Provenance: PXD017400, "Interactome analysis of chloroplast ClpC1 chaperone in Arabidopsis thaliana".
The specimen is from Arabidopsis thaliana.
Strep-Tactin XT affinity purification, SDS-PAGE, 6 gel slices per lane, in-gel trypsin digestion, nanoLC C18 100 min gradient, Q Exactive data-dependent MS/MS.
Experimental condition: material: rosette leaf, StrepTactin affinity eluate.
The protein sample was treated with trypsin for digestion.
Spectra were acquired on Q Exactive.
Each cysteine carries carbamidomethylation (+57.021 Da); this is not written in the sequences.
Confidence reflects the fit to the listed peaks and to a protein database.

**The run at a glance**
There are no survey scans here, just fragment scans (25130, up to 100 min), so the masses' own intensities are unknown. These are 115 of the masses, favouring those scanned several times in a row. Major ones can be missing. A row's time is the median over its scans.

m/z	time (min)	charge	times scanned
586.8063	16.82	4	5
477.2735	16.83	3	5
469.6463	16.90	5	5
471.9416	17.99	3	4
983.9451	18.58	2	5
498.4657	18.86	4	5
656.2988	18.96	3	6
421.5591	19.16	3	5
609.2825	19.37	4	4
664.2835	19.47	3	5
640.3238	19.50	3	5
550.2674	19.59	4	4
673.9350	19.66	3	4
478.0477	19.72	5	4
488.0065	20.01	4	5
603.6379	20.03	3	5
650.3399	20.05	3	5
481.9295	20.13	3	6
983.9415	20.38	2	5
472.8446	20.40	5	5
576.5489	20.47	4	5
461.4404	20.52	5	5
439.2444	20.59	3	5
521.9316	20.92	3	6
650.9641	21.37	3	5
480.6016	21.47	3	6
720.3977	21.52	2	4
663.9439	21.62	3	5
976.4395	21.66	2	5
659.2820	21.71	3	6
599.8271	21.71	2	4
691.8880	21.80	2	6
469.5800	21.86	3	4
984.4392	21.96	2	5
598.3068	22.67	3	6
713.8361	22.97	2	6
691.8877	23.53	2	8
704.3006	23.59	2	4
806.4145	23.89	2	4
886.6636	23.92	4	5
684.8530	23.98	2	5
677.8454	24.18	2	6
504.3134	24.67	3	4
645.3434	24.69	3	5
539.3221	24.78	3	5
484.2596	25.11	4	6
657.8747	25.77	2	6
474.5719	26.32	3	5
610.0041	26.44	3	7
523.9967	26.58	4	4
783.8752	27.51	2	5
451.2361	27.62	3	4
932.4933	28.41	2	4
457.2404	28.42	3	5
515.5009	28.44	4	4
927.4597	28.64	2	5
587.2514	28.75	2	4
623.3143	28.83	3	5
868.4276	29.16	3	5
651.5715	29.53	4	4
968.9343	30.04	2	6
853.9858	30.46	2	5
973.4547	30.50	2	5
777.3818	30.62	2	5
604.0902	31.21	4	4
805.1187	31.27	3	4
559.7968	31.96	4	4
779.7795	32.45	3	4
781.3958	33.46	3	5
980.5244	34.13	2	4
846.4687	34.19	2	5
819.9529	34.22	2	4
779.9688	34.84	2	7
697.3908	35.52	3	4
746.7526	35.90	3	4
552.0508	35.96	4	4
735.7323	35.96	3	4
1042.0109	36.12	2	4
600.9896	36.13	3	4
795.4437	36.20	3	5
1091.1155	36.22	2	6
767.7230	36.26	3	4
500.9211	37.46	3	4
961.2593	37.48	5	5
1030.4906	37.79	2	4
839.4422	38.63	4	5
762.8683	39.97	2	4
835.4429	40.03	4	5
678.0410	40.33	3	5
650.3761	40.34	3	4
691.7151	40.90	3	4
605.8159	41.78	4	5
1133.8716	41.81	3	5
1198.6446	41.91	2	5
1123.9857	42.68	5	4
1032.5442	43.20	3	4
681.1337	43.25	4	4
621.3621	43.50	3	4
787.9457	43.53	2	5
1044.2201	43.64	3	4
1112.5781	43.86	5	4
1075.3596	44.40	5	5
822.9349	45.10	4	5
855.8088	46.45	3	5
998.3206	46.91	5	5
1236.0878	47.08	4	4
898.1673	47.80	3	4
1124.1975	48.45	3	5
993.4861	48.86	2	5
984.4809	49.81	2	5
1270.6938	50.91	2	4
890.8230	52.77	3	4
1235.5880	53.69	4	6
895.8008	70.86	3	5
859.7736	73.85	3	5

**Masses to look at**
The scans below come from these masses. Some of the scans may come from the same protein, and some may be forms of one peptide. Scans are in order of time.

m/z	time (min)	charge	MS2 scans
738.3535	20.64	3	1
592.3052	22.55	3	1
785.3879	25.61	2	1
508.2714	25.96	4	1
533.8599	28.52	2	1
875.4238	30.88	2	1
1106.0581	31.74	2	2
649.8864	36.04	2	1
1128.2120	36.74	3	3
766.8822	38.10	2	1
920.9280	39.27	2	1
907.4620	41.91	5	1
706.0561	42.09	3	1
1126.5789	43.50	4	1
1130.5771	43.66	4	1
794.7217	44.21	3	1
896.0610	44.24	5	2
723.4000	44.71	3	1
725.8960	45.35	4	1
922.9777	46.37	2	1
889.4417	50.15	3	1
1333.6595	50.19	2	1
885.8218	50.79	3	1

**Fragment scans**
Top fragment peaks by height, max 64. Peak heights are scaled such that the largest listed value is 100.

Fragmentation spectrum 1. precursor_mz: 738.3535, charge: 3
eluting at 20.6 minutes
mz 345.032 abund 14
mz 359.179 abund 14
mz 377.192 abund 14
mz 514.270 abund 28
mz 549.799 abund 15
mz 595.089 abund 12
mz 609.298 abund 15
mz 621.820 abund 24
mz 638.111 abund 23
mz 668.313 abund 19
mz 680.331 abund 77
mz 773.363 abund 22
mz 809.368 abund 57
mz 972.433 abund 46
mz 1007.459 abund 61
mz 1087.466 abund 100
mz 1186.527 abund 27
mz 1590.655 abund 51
Possible peptides:
* AKNQLDKNDVDYEATMETK 90%
From: 4-alpha-glucanotransferase DPE2 (DPE2, Q8RXD9)
Peak assignments: y9+ at 1087.47; y6+ at 680.33; y17++ at 1007.46; y7+ at 809.37; y8+ at 972.43; b9++ at 514.27; y10+ at 1186.53; y5+ at 609.30

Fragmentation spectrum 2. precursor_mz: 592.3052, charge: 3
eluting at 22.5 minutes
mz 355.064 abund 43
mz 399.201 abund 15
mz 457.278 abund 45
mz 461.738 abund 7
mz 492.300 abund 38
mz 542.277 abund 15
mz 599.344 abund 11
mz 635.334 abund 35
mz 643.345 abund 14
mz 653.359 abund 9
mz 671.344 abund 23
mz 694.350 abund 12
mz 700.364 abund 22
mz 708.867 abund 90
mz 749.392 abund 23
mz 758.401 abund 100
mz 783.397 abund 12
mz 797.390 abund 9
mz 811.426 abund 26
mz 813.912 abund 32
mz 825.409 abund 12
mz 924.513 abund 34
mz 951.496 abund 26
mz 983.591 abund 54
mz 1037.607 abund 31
Possible peptides:
* MQVFGVENRDTLTHK 85%
From: Vacuolar protein sorting-associated protein 35A (VPS35A, Q7X659)
Peak assignments: y13++ at 758.40; y12++ at 708.87; y11++ at 635.33; y14-NH3++ at 813.91; y13-H2O++ at 749.39; y12-NH3++ at 700.36; y5+ at 599.34

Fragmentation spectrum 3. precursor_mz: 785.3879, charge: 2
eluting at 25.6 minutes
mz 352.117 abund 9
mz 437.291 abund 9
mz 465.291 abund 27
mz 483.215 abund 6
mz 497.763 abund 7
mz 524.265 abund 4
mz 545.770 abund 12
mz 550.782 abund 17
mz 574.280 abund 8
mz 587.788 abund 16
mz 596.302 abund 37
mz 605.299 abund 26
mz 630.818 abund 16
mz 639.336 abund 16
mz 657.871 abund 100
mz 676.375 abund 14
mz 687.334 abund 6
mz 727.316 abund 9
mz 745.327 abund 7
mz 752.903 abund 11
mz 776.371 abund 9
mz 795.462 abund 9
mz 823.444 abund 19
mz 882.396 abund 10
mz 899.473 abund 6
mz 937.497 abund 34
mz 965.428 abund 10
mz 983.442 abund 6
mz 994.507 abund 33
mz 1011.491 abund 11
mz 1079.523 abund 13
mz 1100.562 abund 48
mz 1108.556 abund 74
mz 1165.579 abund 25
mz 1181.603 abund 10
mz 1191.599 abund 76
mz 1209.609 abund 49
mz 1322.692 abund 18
Possible peptides:
* IITHPNFNGNTLDN 99%
From: Trypsin (P00761, Sus scrofa), a common contaminant
Peak assignments: b11-H2O+ at 1191.60; b10+ at 1108.56; b11+ at 1209.61; b11-H2O++ at 596.30; b8+ at 937.50; b9+ at 994.51; b4+ at 465.29; b11++ at 605.30; b7+ at 823.44; b12+ at 1322.69; b6+ at 676.38; b10-H2O++ at 545.77; a11+ at 1181.60; prec-H2O++ at 776.37; a4+ at 437.29; b9++ at 497.76

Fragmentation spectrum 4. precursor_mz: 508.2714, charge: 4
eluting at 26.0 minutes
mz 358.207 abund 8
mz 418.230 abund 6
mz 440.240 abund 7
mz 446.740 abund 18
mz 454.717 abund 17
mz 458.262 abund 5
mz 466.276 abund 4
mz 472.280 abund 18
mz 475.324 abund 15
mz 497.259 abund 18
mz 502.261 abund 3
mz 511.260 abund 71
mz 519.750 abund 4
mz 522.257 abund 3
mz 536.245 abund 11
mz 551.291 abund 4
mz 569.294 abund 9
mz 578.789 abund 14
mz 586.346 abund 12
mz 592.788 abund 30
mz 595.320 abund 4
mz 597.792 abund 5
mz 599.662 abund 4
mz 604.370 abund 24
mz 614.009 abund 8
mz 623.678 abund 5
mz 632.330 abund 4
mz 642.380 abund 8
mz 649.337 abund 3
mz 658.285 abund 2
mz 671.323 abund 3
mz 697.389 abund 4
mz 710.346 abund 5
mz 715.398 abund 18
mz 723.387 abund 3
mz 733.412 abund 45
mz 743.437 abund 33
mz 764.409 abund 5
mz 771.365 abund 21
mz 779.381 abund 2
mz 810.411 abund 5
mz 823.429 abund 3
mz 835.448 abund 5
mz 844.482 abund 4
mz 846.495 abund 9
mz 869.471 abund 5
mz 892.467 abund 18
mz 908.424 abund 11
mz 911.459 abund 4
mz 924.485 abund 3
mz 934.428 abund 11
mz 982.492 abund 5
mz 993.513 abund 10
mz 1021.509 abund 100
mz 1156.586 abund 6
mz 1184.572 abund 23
Possible peptides:
* LHLRDEAGEYLEESKLK 98%
From: Endoplasmin homolog (HSP90-7, Q9STX5)
Peak assignments: b9+ at 1021.51; b9++ at 511.26; y6+ at 733.41; b10++ at 592.79; y5+ at 604.37; b10+ at 1184.57; y6-H2O+ at 715.40; b8++ at 446.74; b8+ at 892.47; y4+ at 475.32; a9+ at 993.51; y7+ at 846.50; y6-H2O++ at 358.21; b7++ at 418.23; a10+ at 1156.59; b6+ at 764.41; b7+ at 835.45; internal ESKL at 458.26; b9-H2O++ at 502.26; b11++ at 649.34

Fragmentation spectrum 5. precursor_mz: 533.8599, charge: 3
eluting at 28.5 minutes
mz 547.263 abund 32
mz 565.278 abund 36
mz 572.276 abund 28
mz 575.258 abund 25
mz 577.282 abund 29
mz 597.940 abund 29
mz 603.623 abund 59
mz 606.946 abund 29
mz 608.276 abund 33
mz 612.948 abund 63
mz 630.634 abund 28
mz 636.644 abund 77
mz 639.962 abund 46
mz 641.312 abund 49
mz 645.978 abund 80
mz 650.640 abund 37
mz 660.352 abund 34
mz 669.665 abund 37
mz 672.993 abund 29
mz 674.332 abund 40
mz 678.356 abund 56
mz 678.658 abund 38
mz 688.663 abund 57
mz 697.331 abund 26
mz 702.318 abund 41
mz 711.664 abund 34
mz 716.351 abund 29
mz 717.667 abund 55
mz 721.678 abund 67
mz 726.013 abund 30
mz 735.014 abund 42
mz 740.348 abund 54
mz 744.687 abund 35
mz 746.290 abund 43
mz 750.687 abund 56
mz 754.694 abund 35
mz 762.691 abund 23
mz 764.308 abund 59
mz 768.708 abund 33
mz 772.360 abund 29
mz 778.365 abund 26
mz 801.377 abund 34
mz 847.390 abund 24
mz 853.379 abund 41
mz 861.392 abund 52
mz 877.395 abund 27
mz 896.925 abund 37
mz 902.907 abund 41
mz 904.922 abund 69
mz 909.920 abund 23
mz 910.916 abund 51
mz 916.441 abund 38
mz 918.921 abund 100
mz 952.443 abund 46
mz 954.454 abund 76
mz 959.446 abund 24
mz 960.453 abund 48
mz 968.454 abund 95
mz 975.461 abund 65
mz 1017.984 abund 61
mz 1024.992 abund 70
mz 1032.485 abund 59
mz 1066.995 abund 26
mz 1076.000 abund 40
Possible peptides: none found

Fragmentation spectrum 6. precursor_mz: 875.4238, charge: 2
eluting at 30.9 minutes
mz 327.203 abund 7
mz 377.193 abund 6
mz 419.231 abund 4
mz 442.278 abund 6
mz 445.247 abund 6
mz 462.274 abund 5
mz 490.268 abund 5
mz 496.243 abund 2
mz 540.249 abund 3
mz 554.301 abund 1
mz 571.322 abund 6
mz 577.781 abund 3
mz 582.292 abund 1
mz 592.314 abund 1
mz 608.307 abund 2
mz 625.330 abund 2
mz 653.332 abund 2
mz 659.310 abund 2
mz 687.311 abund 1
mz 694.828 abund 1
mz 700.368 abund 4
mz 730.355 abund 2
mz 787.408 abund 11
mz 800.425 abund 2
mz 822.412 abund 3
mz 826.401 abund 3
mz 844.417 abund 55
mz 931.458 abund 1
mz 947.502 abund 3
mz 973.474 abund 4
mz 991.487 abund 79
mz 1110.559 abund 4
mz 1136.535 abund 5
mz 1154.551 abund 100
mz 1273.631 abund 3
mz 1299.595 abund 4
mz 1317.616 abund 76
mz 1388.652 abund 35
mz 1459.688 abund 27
Possible peptides: unidentified

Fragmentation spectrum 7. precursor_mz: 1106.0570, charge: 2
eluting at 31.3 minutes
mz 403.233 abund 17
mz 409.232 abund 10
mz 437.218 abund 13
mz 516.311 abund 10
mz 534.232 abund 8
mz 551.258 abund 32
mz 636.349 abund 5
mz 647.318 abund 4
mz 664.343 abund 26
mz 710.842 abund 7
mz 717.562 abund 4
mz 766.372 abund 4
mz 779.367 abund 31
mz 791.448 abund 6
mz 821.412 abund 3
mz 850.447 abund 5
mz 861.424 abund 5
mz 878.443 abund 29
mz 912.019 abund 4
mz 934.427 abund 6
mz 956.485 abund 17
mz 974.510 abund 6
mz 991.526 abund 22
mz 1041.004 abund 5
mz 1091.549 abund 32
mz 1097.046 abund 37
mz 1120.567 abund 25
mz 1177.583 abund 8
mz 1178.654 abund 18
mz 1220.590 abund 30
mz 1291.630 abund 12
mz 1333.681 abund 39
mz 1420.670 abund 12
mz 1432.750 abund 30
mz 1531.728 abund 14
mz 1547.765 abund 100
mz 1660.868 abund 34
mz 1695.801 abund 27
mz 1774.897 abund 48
Possible peptides:
* LGEHNIDVLEGNEQFINAAK 99%
From: Trypsin (P00761, Sus scrofa), a common contaminant
Peak assignments: y14+ at 1547.77; y16+ at 1774.90; y12+ at 1333.68; prec-H2O++ at 1097.05; y15+ at 1660.87; b5+ at 551.26; y10+ at 1091.55; b7+ at 779.37; y13+ at 1432.75; y11+ at 1220.59; b8+ at 878.44; b15+ at 1695.80; b6+ at 664.34; b10+ at 1120.57; b9+ at 991.53; y4+ at 403.23; y17++ at 956.49; b14-NH3+ at 1531.73; b4+ at 437.22; b13+ at 1420.67; b12+ at 1291.63; y5+ at 516.31; b11+ at 1177.58; b5-NH3+ at 534.23; b13++ at 710.84; y7+ at 791.45; b9-NH3+ at 974.51; a6+ at 636.35; y19-NH3++ at 1041.00; a8+ at 850.45; b8-NH3+ at 861.42; b6-NH3+ at 647.32

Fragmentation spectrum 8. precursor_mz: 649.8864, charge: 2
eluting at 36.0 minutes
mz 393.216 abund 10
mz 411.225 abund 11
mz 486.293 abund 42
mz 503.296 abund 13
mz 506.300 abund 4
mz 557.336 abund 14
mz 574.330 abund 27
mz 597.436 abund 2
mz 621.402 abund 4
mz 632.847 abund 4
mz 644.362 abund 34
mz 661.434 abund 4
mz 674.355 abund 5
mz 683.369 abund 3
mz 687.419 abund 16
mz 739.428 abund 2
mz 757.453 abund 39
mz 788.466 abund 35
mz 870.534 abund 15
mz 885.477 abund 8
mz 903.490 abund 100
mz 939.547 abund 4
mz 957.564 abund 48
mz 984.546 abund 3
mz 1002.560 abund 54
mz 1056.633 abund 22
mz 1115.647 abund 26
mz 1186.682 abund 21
Possible peptides:
* ELVSLLSAPLEK 99%
From: Vacuolar protein sorting-associated protein 35A (VPS35A, Q7X659)
Peak assignments: y9+ at 957.56; y4+ at 486.29; y7+ at 757.45; y6+ at 644.36; y10+ at 1056.63; y8+ at 870.53; y5+ at 557.34; b4-H2O+ at 411.23; y9-H2O+ at 939.55

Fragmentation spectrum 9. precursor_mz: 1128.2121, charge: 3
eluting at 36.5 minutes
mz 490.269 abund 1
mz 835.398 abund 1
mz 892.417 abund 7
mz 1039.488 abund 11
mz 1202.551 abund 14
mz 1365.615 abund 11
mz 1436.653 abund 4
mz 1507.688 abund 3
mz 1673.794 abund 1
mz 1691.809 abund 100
Possible peptides:
* SNFGLLYPYGHEELAICEDIDQVRGVMEK 60%
* ALAAYYFGSEEAMIRLDMSEFMERHTVSK 10%
The evidence is split between these peptides.
From: V-type proton ATPase subunit d1 (VHA-d1, Q9LJI5) (or a close relative), if the peptide is right
Peak assignments for the leading candidate: b15+ at 1691.81; b13+ at 1507.69; b15-H2O+ at 1673.79

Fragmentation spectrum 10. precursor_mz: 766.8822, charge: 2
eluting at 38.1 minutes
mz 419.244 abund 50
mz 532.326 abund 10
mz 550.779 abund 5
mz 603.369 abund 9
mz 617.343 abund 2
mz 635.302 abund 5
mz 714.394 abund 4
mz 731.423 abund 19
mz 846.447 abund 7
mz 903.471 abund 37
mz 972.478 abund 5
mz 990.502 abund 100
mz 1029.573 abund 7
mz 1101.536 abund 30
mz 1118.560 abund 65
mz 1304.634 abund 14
Possible peptides:
* DLWQSGDQALPFR 99%
From: 4-alpha-glucanotransferase DPE2 (DPE2, Q8RXD9)
Peak assignments: y9+ at 990.50; y10+ at 1118.56; y3+ at 419.24; y8+ at 903.47; y10-NH3+ at 1101.54; y6+ at 731.42; y11+ at 1304.63; y4+ at 532.33; y5+ at 603.37; y7+ at 846.45; y10-H2O++ at 550.78; y6-NH3+ at 714.39

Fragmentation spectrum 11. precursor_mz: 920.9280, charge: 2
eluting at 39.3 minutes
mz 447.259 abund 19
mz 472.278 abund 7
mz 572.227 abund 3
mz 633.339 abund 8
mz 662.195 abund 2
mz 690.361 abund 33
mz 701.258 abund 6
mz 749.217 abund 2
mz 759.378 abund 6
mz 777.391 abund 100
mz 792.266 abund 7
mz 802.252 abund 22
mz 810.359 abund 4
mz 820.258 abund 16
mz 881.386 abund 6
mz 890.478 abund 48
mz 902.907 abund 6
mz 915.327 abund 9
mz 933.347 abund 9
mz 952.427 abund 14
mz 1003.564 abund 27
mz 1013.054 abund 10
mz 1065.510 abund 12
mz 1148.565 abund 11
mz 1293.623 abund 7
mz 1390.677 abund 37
Possible peptides:
* DAYTPDIIAASDCMLGK 90%
From: L-arabinokinase (ARA1, O23461)
Peak assignments: y13+ at 1390.68; y9+ at 952.43; y10+ at 1065.51; y12+ at 1293.62; y8+ at 881.39; y7+ at 810.36

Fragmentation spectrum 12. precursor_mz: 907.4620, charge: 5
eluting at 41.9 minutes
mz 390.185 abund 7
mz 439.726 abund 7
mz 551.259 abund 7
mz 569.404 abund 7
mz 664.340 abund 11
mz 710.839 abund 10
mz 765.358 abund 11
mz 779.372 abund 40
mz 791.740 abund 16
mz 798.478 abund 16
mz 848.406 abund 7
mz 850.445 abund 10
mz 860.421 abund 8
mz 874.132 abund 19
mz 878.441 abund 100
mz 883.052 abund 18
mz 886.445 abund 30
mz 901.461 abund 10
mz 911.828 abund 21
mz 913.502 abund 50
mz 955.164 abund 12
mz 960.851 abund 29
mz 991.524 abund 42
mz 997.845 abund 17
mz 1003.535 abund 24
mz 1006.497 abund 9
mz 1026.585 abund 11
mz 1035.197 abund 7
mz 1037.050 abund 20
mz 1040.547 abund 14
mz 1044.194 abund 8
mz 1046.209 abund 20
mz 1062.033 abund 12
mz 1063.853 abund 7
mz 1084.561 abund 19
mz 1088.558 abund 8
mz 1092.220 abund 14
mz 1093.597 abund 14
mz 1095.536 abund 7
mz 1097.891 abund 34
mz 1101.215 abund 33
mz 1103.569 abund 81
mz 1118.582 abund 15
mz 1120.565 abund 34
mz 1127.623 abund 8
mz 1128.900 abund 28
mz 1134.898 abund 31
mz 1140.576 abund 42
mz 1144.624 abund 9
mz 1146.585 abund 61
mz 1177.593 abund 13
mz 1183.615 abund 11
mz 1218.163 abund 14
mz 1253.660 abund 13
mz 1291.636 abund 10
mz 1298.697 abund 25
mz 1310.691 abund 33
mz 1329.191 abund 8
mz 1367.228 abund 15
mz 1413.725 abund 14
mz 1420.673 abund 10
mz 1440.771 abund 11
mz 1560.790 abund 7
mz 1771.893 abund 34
Against scan 7, the neutral mass is about 2322.17 Da heavier. Recurring here: that scan's b7+, b8+, b9+, b10+, b11+, b12+, b13+ and b13++.
Possible peptides:
* LGEHNIDVLEGNEQFINAAK[+42.0106]IITHPNFNGNTLDNDIM[+15.9949]LIK 80%
* LGEHNIDVLEGNEQFINAAKIITHPNFNGNTLDNDIM[+15.9949]LIK[+42.0106] 10%
Positional isomers that this scan does not fully resolve.
From: Trypsin (P00761, Sus scrofa), a common contaminant
Peak assignments for the leading candidate: b8+ at 878.44; y8-CH4SO+ at 913.50; b9+ at 991.52; b7+ at 779.37; b10+ at 1120.57; y31++ at 1771.89; y12-CH4SO+ at 1298.70; y19-H2O++ at 1084.56; y7-CH4SO+ at 798.48; b11+ at 1177.59; y9-CH4SO+ at 1026.59; b6+ at 664.34; b13++ at 710.84; a8+ at 850.45; b13+ at 1420.67; b12+ at 1291.64; b8-H2O+ at 860.42; b8++ at 439.73; b15++ at 848.41; b5+ at 551.26; y5-CH4SO+ at 569.40; b7++ at 390.19

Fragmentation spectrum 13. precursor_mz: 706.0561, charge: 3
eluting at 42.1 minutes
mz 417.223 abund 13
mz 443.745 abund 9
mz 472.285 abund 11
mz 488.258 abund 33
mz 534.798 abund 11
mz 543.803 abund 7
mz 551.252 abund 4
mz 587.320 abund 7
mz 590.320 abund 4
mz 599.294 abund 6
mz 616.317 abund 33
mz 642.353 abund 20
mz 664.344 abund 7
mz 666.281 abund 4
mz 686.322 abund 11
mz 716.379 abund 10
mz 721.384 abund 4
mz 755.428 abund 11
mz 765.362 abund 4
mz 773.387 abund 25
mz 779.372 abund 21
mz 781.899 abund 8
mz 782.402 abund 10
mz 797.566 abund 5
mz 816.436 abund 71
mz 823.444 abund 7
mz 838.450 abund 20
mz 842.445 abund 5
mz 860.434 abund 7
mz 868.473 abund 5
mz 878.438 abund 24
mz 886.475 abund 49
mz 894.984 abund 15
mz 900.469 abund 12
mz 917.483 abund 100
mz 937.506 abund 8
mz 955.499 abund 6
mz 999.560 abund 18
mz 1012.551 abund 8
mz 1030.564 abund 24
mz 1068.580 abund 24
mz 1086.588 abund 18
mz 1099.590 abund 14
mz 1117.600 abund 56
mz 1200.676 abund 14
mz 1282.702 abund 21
Possible peptides:
* MLKDVGELLSLTLSQAQNR 99%
From: Protein EXECUTER 1, chloroplastic (EX1, Q93YW0)
Peak assignments: y8+ at 917.48; y7+ at 816.44; y10+ at 1117.60; b8+ at 886.48; y5+ at 616.32; b4+ at 488.26; b7+ at 773.39; b10-H2O+ at 1068.58; y9+ at 1030.56; b12-H2O+ at 1282.70; b12-NH3++ at 642.35; b10+ at 1086.59; b9+ at 999.56; y10-H2O+ at 1099.59; y3+ at 417.22; y8-NH3+ at 900.47; y6-NH3+ at 686.32; b10-H2O++ at 534.80; b8++ at 443.75; y9-H2O+ at 1012.55; b5+ at 587.32; b10++ at 543.80; y5-NH3+ at 599.29; b8-H2O+ at 868.47

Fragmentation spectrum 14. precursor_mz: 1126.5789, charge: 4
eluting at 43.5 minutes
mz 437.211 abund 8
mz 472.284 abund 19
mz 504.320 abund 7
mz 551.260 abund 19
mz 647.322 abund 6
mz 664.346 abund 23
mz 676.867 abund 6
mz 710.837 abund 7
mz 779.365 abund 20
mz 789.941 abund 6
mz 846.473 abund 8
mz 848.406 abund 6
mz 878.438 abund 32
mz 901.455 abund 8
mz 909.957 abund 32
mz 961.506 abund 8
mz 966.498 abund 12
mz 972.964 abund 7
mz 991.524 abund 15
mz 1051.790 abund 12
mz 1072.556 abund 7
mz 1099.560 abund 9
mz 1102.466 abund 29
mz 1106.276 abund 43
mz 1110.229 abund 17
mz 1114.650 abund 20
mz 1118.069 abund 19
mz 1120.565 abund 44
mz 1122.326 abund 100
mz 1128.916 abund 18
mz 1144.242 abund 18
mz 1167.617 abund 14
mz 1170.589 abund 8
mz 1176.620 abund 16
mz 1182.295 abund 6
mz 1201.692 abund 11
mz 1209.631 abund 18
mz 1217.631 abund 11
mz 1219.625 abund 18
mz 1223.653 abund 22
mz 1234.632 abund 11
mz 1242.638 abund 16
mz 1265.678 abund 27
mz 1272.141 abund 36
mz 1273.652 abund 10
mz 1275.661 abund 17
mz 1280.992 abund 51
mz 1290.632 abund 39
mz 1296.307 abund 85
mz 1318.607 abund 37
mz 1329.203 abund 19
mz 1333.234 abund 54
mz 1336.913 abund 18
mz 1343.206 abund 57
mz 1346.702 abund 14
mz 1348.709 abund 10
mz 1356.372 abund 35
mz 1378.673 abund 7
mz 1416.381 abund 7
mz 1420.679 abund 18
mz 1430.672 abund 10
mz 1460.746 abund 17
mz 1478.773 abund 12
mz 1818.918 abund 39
Possible peptides:
* LGEHNIDVLEGNEQFINAAKIIT[+27.9949]HPNFNGNTLDNDIMLIK 35%
From: Trypsin (P00761, Sus scrofa), a common contaminant, if the peptide is right
Peak assignments: prec-NH3++++ at 1122.33; b35+++ at 1296.31; b24++ at 1343.21; b10+ at 1120.57; y16+ at 1818.92; y36+++ at 1356.37; y16++ at 909.96; b8+ at 878.44; b6+ at 664.35; b7+ at 779.37; b5+ at 551.26; b13+ at 1420.68; y13+ at 1460.75; b30+++ at 1110.23; b9+ at 991.52; y12+ at 1346.70; y37++++ at 1051.79; y19++ at 1099.56; y16-NH3++ at 901.46; y8+ at 961.51; y7+ at 846.47; b4+ at 437.21; y4+ at 504.32; b13++ at 710.84; b6-NH3+ at 647.32; b15++ at 848.41

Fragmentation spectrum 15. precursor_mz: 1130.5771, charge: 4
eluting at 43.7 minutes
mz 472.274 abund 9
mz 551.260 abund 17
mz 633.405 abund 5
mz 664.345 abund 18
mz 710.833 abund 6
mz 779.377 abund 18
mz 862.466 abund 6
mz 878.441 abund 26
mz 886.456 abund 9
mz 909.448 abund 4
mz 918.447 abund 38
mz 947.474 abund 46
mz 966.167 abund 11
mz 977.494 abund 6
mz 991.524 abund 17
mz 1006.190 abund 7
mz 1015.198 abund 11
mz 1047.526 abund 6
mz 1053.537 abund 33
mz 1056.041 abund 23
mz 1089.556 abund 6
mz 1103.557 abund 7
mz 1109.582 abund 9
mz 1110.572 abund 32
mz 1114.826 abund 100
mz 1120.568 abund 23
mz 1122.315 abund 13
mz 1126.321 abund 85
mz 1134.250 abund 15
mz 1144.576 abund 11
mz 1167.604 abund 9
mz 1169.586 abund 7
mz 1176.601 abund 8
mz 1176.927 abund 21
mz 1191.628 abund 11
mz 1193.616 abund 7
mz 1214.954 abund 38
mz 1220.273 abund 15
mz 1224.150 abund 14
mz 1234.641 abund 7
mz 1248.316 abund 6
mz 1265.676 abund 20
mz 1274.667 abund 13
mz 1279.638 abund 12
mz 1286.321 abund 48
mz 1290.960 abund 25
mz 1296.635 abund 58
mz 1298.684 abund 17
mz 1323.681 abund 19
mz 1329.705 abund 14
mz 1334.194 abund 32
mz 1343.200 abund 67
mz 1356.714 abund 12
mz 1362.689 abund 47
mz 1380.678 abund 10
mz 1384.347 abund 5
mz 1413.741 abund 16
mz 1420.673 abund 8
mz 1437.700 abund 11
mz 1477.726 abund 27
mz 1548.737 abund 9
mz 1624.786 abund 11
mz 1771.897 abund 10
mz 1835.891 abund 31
Possible peptides:
* LGEHNIDVLEGNEQFINAAKIIT[+27.9949]HPNFNGNTLDNDIM[+15.9949]LIK 25%
* LGEHNIDVLEGNEQFINAAK[+27.9949]IITHPNFNGNTLDNDIM[+15.9949]LIK 5%
Positional isomers that this scan does not fully resolve.
From: Trypsin (P00761, Sus scrofa), a common contaminant, if the peptide is right
Peak assignments for the leading candidate: prec-NH3++++ at 1126.32; b24++ at 1343.20; y12+ at 1362.69; b24-H2O++ at 1334.19; b8+ at 878.44; b10+ at 1120.57; y31+++ at 1176.93; b23-H2O++ at 1265.68; y35+++ at 1323.68; b6+ at 664.35; b7+ at 779.38; b5+ at 551.26; b9+ at 991.52; b23++ at 1274.67; b27+++ at 1015.20; b21-H2O++ at 1144.58; b26+++ at 966.17; y10+ at 1191.63; b32++ at 1771.90; b14+ at 1548.74; b13+ at 1420.67; b10-NH3+ at 1103.56; y8+ at 977.49; y7+ at 862.47; b13++ at 710.83; y5+ at 633.41; y16-NH3++ at 909.45

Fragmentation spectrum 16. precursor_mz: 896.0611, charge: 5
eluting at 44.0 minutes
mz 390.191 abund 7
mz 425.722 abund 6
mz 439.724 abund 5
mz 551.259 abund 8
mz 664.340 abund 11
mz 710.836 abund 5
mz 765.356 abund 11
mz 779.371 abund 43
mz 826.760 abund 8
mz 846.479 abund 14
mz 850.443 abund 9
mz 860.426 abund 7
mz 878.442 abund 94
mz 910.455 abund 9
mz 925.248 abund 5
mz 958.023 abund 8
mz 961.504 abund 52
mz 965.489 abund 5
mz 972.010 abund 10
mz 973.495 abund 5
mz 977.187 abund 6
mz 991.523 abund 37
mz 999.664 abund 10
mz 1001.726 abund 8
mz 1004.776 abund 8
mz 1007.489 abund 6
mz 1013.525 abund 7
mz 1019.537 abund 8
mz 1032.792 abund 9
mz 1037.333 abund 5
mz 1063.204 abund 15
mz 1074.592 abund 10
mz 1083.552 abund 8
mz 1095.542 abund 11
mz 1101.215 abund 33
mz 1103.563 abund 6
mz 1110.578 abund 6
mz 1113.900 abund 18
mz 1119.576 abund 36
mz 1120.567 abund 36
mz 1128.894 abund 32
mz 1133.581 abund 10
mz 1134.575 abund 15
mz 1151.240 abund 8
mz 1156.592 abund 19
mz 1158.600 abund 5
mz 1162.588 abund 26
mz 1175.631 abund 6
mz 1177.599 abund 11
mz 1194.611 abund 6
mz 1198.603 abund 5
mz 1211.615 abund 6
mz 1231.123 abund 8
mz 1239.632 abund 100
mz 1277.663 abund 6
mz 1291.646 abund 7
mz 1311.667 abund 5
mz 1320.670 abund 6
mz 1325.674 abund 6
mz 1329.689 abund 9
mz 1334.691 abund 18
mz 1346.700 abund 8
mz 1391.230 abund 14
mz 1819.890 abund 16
Compared with scan 7, the neutral mass is about 2265.17 Da heavier. The peaks in common include that scan's b6+, b7+, b8+, b9+, b10+, b11+, b12+ and b13++.
Possible peptides:
* LGEHNIDVLEGNEQFINAAKIITHPNFN[+0.9840]GNTLDNDIMLIK 65%
* LGEHNIDVLEGNEQFINAAKIITHPN[+0.9840]FNGNTLDNDIMLIK 20%
Positional isomers that this scan does not fully resolve.
From: Trypsin (P00761, Sus scrofa), a common contaminant
Peak assignments for the leading candidate: b8+ at 878.44; y8+ at 961.50; b7+ at 779.37; b9+ at 991.52; b10+ at 1120.57; y30+++ at 1119.58; b30+++ at 1101.22; y31+++ at 1162.59; y24++ at 1334.69; y16+ at 1819.89; b29+++ at 1063.20; y25++ at 1391.23; y7+ at 846.48; b6+ at 664.34; b11+ at 1177.60; y9+ at 1074.59; y20-H2O++ at 1133.58; y16++ at 910.46; a8+ at 850.44; y12-NH3+ at 1329.69; y12+ at 1346.70; b5+ at 551.26; y27+++ at 1019.54; b8-H2O+ at 860.43; b12+ at 1291.65; b7++ at 390.19; y10+ at 1175.63; y23++ at 1277.66; b24-NH3++ at 1320.67; y24-H2O++ at 1325.67; b8++ at 439.72; b13++ at 710.84; y10-NH3+ at 1158.60

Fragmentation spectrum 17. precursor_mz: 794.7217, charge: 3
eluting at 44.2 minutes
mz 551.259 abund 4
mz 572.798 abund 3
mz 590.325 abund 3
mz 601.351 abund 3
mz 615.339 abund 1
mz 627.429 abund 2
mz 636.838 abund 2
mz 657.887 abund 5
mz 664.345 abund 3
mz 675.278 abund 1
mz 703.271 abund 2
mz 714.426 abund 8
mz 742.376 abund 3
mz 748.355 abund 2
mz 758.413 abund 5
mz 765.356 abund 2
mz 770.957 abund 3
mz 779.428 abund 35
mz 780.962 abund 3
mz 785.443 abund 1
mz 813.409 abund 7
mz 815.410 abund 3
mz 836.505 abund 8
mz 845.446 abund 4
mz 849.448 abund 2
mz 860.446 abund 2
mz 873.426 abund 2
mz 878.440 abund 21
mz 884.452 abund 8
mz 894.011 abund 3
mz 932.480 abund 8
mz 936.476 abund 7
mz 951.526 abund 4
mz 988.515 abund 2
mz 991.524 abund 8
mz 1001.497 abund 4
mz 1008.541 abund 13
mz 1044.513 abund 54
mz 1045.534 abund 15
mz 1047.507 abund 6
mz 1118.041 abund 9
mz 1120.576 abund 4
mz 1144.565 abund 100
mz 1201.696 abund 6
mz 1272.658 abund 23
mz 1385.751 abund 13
Possible peptides:
* FFSENEGWLKPYAAFCFLR 99%
From: 4-alpha-glucanotransferase DPE2 (DPE2, Q8RXD9)
Peak assignments: y9+ at 1144.57; y17++ at 1044.51; y10+ at 1272.66; y11+ at 1385.75; y18++ at 1118.04; y7+ at 884.45; y15++ at 936.48; y6+ at 813.41; y8+ at 1047.51; y5+ at 742.38; y9++ at 572.80; y10++ at 636.84

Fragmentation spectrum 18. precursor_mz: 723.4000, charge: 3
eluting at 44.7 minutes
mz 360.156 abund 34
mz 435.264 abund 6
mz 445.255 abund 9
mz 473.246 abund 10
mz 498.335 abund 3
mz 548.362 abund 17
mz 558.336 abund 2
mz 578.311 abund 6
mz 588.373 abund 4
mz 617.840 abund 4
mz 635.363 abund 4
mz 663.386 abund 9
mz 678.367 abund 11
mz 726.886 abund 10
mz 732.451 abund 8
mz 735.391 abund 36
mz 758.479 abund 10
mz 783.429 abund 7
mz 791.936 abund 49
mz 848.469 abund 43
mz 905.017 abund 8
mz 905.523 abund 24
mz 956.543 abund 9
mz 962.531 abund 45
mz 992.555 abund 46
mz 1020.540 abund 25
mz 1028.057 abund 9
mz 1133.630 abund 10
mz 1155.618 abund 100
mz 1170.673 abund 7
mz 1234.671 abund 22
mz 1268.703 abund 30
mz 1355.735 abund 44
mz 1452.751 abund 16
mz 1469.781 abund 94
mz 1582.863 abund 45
Possible peptides:
* LMDIIINSLYSNKDIFLR 99%
From: Endoplasmin homolog (HSP90-7, Q9STX5)
Peak assignments: y9+ at 1155.62; y12+ at 1469.78; y13++ at 791.94; y8+ at 992.56; y16++ at 962.53; y13+ at 1582.86; y11+ at 1355.74; y14++ at 848.47; y12++ at 735.39; b3+ at 360.16; y10+ at 1268.70; y7+ at 905.52; y4+ at 548.36; y12-NH3+ at 1452.75; y11++ at 678.37; y12-NH3++ at 726.89; b4+ at 473.25; y17++ at 1028.06; y5+ at 663.39; y15++ at 905.02; y13-NH3++ at 783.43; y9++ at 578.31

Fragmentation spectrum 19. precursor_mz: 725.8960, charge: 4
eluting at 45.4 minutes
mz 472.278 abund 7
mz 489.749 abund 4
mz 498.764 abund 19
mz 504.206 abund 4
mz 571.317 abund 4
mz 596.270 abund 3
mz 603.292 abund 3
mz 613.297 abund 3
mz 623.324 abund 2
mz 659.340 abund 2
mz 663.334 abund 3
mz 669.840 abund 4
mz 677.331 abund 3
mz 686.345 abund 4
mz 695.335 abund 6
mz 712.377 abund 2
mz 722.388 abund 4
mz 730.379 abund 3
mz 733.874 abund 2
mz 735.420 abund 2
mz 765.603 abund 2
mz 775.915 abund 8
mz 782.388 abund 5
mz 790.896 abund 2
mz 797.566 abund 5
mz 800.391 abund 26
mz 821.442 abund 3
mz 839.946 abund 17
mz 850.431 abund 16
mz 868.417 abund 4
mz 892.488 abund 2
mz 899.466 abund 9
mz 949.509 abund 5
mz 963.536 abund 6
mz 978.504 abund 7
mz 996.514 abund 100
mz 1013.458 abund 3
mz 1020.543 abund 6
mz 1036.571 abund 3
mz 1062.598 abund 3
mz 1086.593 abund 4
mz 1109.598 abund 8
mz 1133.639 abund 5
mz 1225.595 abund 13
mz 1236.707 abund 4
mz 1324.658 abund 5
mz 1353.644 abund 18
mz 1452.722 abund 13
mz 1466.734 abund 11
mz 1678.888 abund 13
Possible peptides:
* LLVDW[+31.9898]AVDSGLHLVQLLPVNDTSVHK 35%
From: 4-alpha-glucanotransferase DPE2 (DPE2, Q8RXD9), if the peptide is right
Peak assignments: y9+ at 996.51; y7+ at 800.39; y9++ at 498.76; b15++ at 839.95; b15+ at 1678.89; y8+ at 899.47; b14++ at 775.92; y10+ at 1109.60; y9-H2O+ at 978.50; y7-H2O+ at 782.39; y9-H2O++ at 489.75; b12++ at 669.84; internal VDW[+31.9898]A at 504.21; y5+ at 571.32; y6+ at 686.35; b6+ at 730.38; y19++ at 1036.57; b5+ at 659.34; b6-H2O+ at 712.38

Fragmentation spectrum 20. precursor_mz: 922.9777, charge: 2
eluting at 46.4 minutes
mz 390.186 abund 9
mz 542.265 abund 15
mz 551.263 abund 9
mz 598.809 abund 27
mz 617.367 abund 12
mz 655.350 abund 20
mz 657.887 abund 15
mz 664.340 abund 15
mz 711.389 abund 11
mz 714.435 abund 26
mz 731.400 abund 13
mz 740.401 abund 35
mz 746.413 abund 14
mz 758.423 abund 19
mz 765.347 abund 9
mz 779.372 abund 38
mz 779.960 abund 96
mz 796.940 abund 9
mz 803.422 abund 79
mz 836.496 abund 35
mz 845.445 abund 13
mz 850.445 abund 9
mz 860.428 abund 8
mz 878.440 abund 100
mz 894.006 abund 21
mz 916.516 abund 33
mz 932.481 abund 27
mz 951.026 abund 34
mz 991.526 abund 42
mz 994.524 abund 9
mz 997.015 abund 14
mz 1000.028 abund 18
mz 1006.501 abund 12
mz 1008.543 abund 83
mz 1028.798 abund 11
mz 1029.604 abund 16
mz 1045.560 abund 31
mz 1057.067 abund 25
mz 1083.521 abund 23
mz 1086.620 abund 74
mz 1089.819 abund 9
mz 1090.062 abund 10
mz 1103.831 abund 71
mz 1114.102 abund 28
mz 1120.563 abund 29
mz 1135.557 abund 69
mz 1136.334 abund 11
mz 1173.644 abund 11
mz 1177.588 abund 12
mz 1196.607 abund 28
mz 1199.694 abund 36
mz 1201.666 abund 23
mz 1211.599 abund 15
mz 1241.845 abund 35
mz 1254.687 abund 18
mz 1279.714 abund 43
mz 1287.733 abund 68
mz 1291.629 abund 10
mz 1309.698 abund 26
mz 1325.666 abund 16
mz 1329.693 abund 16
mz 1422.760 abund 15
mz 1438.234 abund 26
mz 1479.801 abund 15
Possible peptides: unknown

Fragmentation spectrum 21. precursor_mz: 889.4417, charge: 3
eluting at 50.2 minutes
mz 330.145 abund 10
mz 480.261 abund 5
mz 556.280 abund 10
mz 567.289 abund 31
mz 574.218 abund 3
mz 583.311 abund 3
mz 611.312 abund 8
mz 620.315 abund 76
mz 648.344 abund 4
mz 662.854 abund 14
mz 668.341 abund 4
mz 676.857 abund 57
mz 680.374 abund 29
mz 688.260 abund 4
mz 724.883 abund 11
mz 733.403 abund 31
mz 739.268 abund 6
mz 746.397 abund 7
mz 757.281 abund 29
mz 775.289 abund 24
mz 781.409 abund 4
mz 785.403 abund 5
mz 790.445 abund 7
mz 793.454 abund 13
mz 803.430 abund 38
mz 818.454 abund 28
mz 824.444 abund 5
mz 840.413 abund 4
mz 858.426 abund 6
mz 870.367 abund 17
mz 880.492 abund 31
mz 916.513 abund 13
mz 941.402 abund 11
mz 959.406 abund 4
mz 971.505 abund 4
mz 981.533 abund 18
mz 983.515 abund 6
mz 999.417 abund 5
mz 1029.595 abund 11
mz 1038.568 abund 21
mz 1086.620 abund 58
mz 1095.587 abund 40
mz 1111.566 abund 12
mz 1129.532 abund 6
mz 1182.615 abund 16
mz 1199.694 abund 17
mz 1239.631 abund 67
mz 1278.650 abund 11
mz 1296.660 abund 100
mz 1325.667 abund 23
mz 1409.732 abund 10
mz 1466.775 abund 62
Possible peptides:
* [-17.0265]-QAFEDNSLAGAIGLGGSGGTSLISSAFR 99%
From: AT5G66420 protein (At5g66420, Q9FJZ7)
Peak assignments: y14+ at 1296.66; y13++ at 620.32; y13+ at 1239.63; y16+ at 1466.78; y11+ at 1095.59; y5+ at 567.29; y8+ at 880.49; b7-H2O+ at 757.28; y6+ at 680.37; b7+ at 775.29; y10+ at 1038.57; y9+ at 981.53; b8-H2O+ at 870.37; y12+ at 1182.62; y7+ at 793.45; y16-H2O++ at 724.88; y14-H2O+ at 1278.65; b9-H2O+ at 941.40; b3+ at 330.15; y15+ at 1409.73; y13-H2O++ at 611.31; b10-NH3+ at 999.42; y4+ at 480.26; b9+ at 959.41; y17-H2O++ at 781.41; b6+ at 688.26; b5+ at 574.22
Looks chimeric with: RLGHNFVGTEQILLGLIGEGTGIAAK [z=3] - y9+ at 803.43; y10+ at 916.51; y11+ at 1029.60; y12+ at 1086.62; b10+ at 1111.57; y13+ at 1199.69

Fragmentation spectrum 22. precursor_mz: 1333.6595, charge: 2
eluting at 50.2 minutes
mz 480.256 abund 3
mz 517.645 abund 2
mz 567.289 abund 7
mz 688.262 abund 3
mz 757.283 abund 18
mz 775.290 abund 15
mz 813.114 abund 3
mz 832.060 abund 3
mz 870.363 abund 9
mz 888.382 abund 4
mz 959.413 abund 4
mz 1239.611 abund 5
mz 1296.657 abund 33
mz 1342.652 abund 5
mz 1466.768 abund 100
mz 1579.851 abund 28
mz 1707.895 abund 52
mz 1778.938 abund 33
Same neutral mass as scan 21, at another charge and at about the same time. Shared peaks include scan 21's b6+, b7+, b9+, y4+, y5+, y14+ and y16+.
Possible peptides:
* [-17.0265]-QAFEDNSLAGAIGLGGSGGTSLISSAFR 90%
From: AT5G66420 protein (At5g66420, Q9FJZ7)
Peak assignments: y16+ at 1466.77; y19+ at 1707.90; y20+ at 1778.94; y14+ at 1296.66; y17+ at 1579.85; b7-H2O+ at 757.28; b7+ at 775.29; b8-H2O+ at 870.36; y5+ at 567.29; b9+ at 959.41; b8+ at 888.38; y4+ at 480.26; b6+ at 688.26

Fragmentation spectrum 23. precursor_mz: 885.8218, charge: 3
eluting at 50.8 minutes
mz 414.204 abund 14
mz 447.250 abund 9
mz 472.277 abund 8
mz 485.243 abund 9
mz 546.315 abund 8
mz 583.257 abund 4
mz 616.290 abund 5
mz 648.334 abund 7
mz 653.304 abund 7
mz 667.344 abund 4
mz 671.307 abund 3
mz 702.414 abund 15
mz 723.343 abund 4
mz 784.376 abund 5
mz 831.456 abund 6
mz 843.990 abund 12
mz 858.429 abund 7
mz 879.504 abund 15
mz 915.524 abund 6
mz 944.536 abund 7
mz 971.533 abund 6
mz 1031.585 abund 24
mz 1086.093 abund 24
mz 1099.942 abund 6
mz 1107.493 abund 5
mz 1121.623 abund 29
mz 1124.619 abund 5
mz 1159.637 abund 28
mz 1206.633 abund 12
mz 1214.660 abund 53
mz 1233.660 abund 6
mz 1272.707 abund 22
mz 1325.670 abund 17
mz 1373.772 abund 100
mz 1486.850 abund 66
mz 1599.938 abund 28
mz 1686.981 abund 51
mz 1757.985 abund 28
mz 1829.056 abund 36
Possible peptides:
* NIWANDLAASLITLQSLEGVVGKDK 99%
From: 5-methyltetrahydropteroyltriglutamate--homocysteine methyltransferase 2 (MS2, Q9SRV5)
Peak assignments: y13+ at 1373.77; y14+ at 1486.85; y23++ at 1214.66; y16+ at 1686.98; y18+ at 1829.06; y22++ at 1121.62; y15+ at 1599.94; y17+ at 1757.99; y11+ at 1159.64; y10+ at 1031.59; y21++ at 1086.09; y12+ at 1272.71; y17++ at 879.50; y7+ at 702.41; y16++ at 843.99; y4+ at 447.25; b4+ at 485.24; y5+ at 546.32; y9+ at 944.54; y8+ at 831.46

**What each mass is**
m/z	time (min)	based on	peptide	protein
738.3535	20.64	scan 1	AKNQLDKNDVDYEATMETK	DPE2
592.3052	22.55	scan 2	MQVFGVENRDTLTHK	VPS35A
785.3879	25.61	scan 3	IITHPNFNGNTLDN	Trypsin (P00761) of Sus scrofa, a contaminant
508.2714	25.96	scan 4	LHLRDEAGEYLEESKLK	HSP90-7
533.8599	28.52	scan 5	unassigned	-
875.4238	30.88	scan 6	unassigned	-
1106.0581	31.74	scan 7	LGEHNIDVLEGNEQFINAAK	Trypsin (P00761) of Sus scrofa, a contaminant
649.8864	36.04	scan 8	ELVSLLSAPLEK	VPS35A
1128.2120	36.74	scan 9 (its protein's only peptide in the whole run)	SNFGLLYPYGHEELAICEDIDQVRGVMEK (uncertain)	VHA-d1 (or a close relative), if the peptide is right (rests on one peptide)
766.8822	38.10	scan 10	DLWQSGDQALPFR	DPE2
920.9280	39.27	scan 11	DAYTPDIIAASDCMLGK	ARA1
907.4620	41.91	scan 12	LGEHNIDVLEGNEQFINAAK[+42.0106]IITHPNFNGNTLDNDIM[+15.9949]LIK (site uncertain)	Trypsin (P00761) of Sus scrofa, a contaminant
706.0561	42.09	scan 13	MLKDVGELLSLTLSQAQNR	EX1
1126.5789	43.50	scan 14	LGEHNIDVLEGNEQFINAAKIIT[+27.9949]HPNFNGNTLDNDIMLIK (only a guess)	Trypsin (P00761) of Sus scrofa, a contaminant, if the peptide is right
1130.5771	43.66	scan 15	LGEHNIDVLEGNEQFINAAKIIT[+27.9949]HPNFNGNTLDNDIM[+15.9949]LIK (only a guess)	Trypsin (P00761) of Sus scrofa, a contaminant, if the peptide is right
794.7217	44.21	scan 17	FFSENEGWLKPYAAFCFLR	DPE2
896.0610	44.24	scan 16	LGEHNIDVLEGNEQFINAAKIITHPNFN[+0.9840]GNTLDNDIMLIK (site uncertain)	Trypsin (P00761) of Sus scrofa, a contaminant
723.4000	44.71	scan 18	LMDIIINSLYSNKDIFLR	HSP90-7
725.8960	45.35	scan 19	LLVDW[+31.9898]AVDSGLHLVQLLPVNDTSVHK (only a guess)	DPE2, if the peptide is right
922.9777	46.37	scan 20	unassigned	-
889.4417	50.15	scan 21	[-17.0265]-QAFEDNSLAGAIGLGGSGGTSLISSAFR	AT5G66420 protein (Q9FJZ7)
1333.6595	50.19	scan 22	[-17.0265]-QAFEDNSLAGAIGLGGSGGTSLISSAFR	AT5G66420 protein (Q9FJZ7)
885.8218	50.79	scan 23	NIWANDLAASLITLQSLEGVVGKDK	MS2

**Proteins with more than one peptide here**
- Scans 1, 10 and 17: 3 peptides of 4-alpha-glucanotransferase DPE2 (DPE2, Q8RXD9). These scans cover residues 118-130, 362-380 and 404-422 of its 955 residues. Scan 19 may belong here too.
- Scans 2 and 8: 2 peptides of Vacuolar protein sorting-associated protein 35A (VPS35A, Q7X659). These scans cover residues 391-402 and 631-645 of its 787 residues.
- Scans 3, 7, 12 and 16: 3 peptides of Trypsin (P00761, Sus scrofa), a common contaminant. These scans cover residues 58-97 of its 231 residues. Scans 14 and 15 may belong here too.
- Scans 4 and 18: 2 peptides of Endoplasmin homolog (HSP90-7, Q9STX5). These scans cover residues 88-105 and 250-266 of its 823 residues.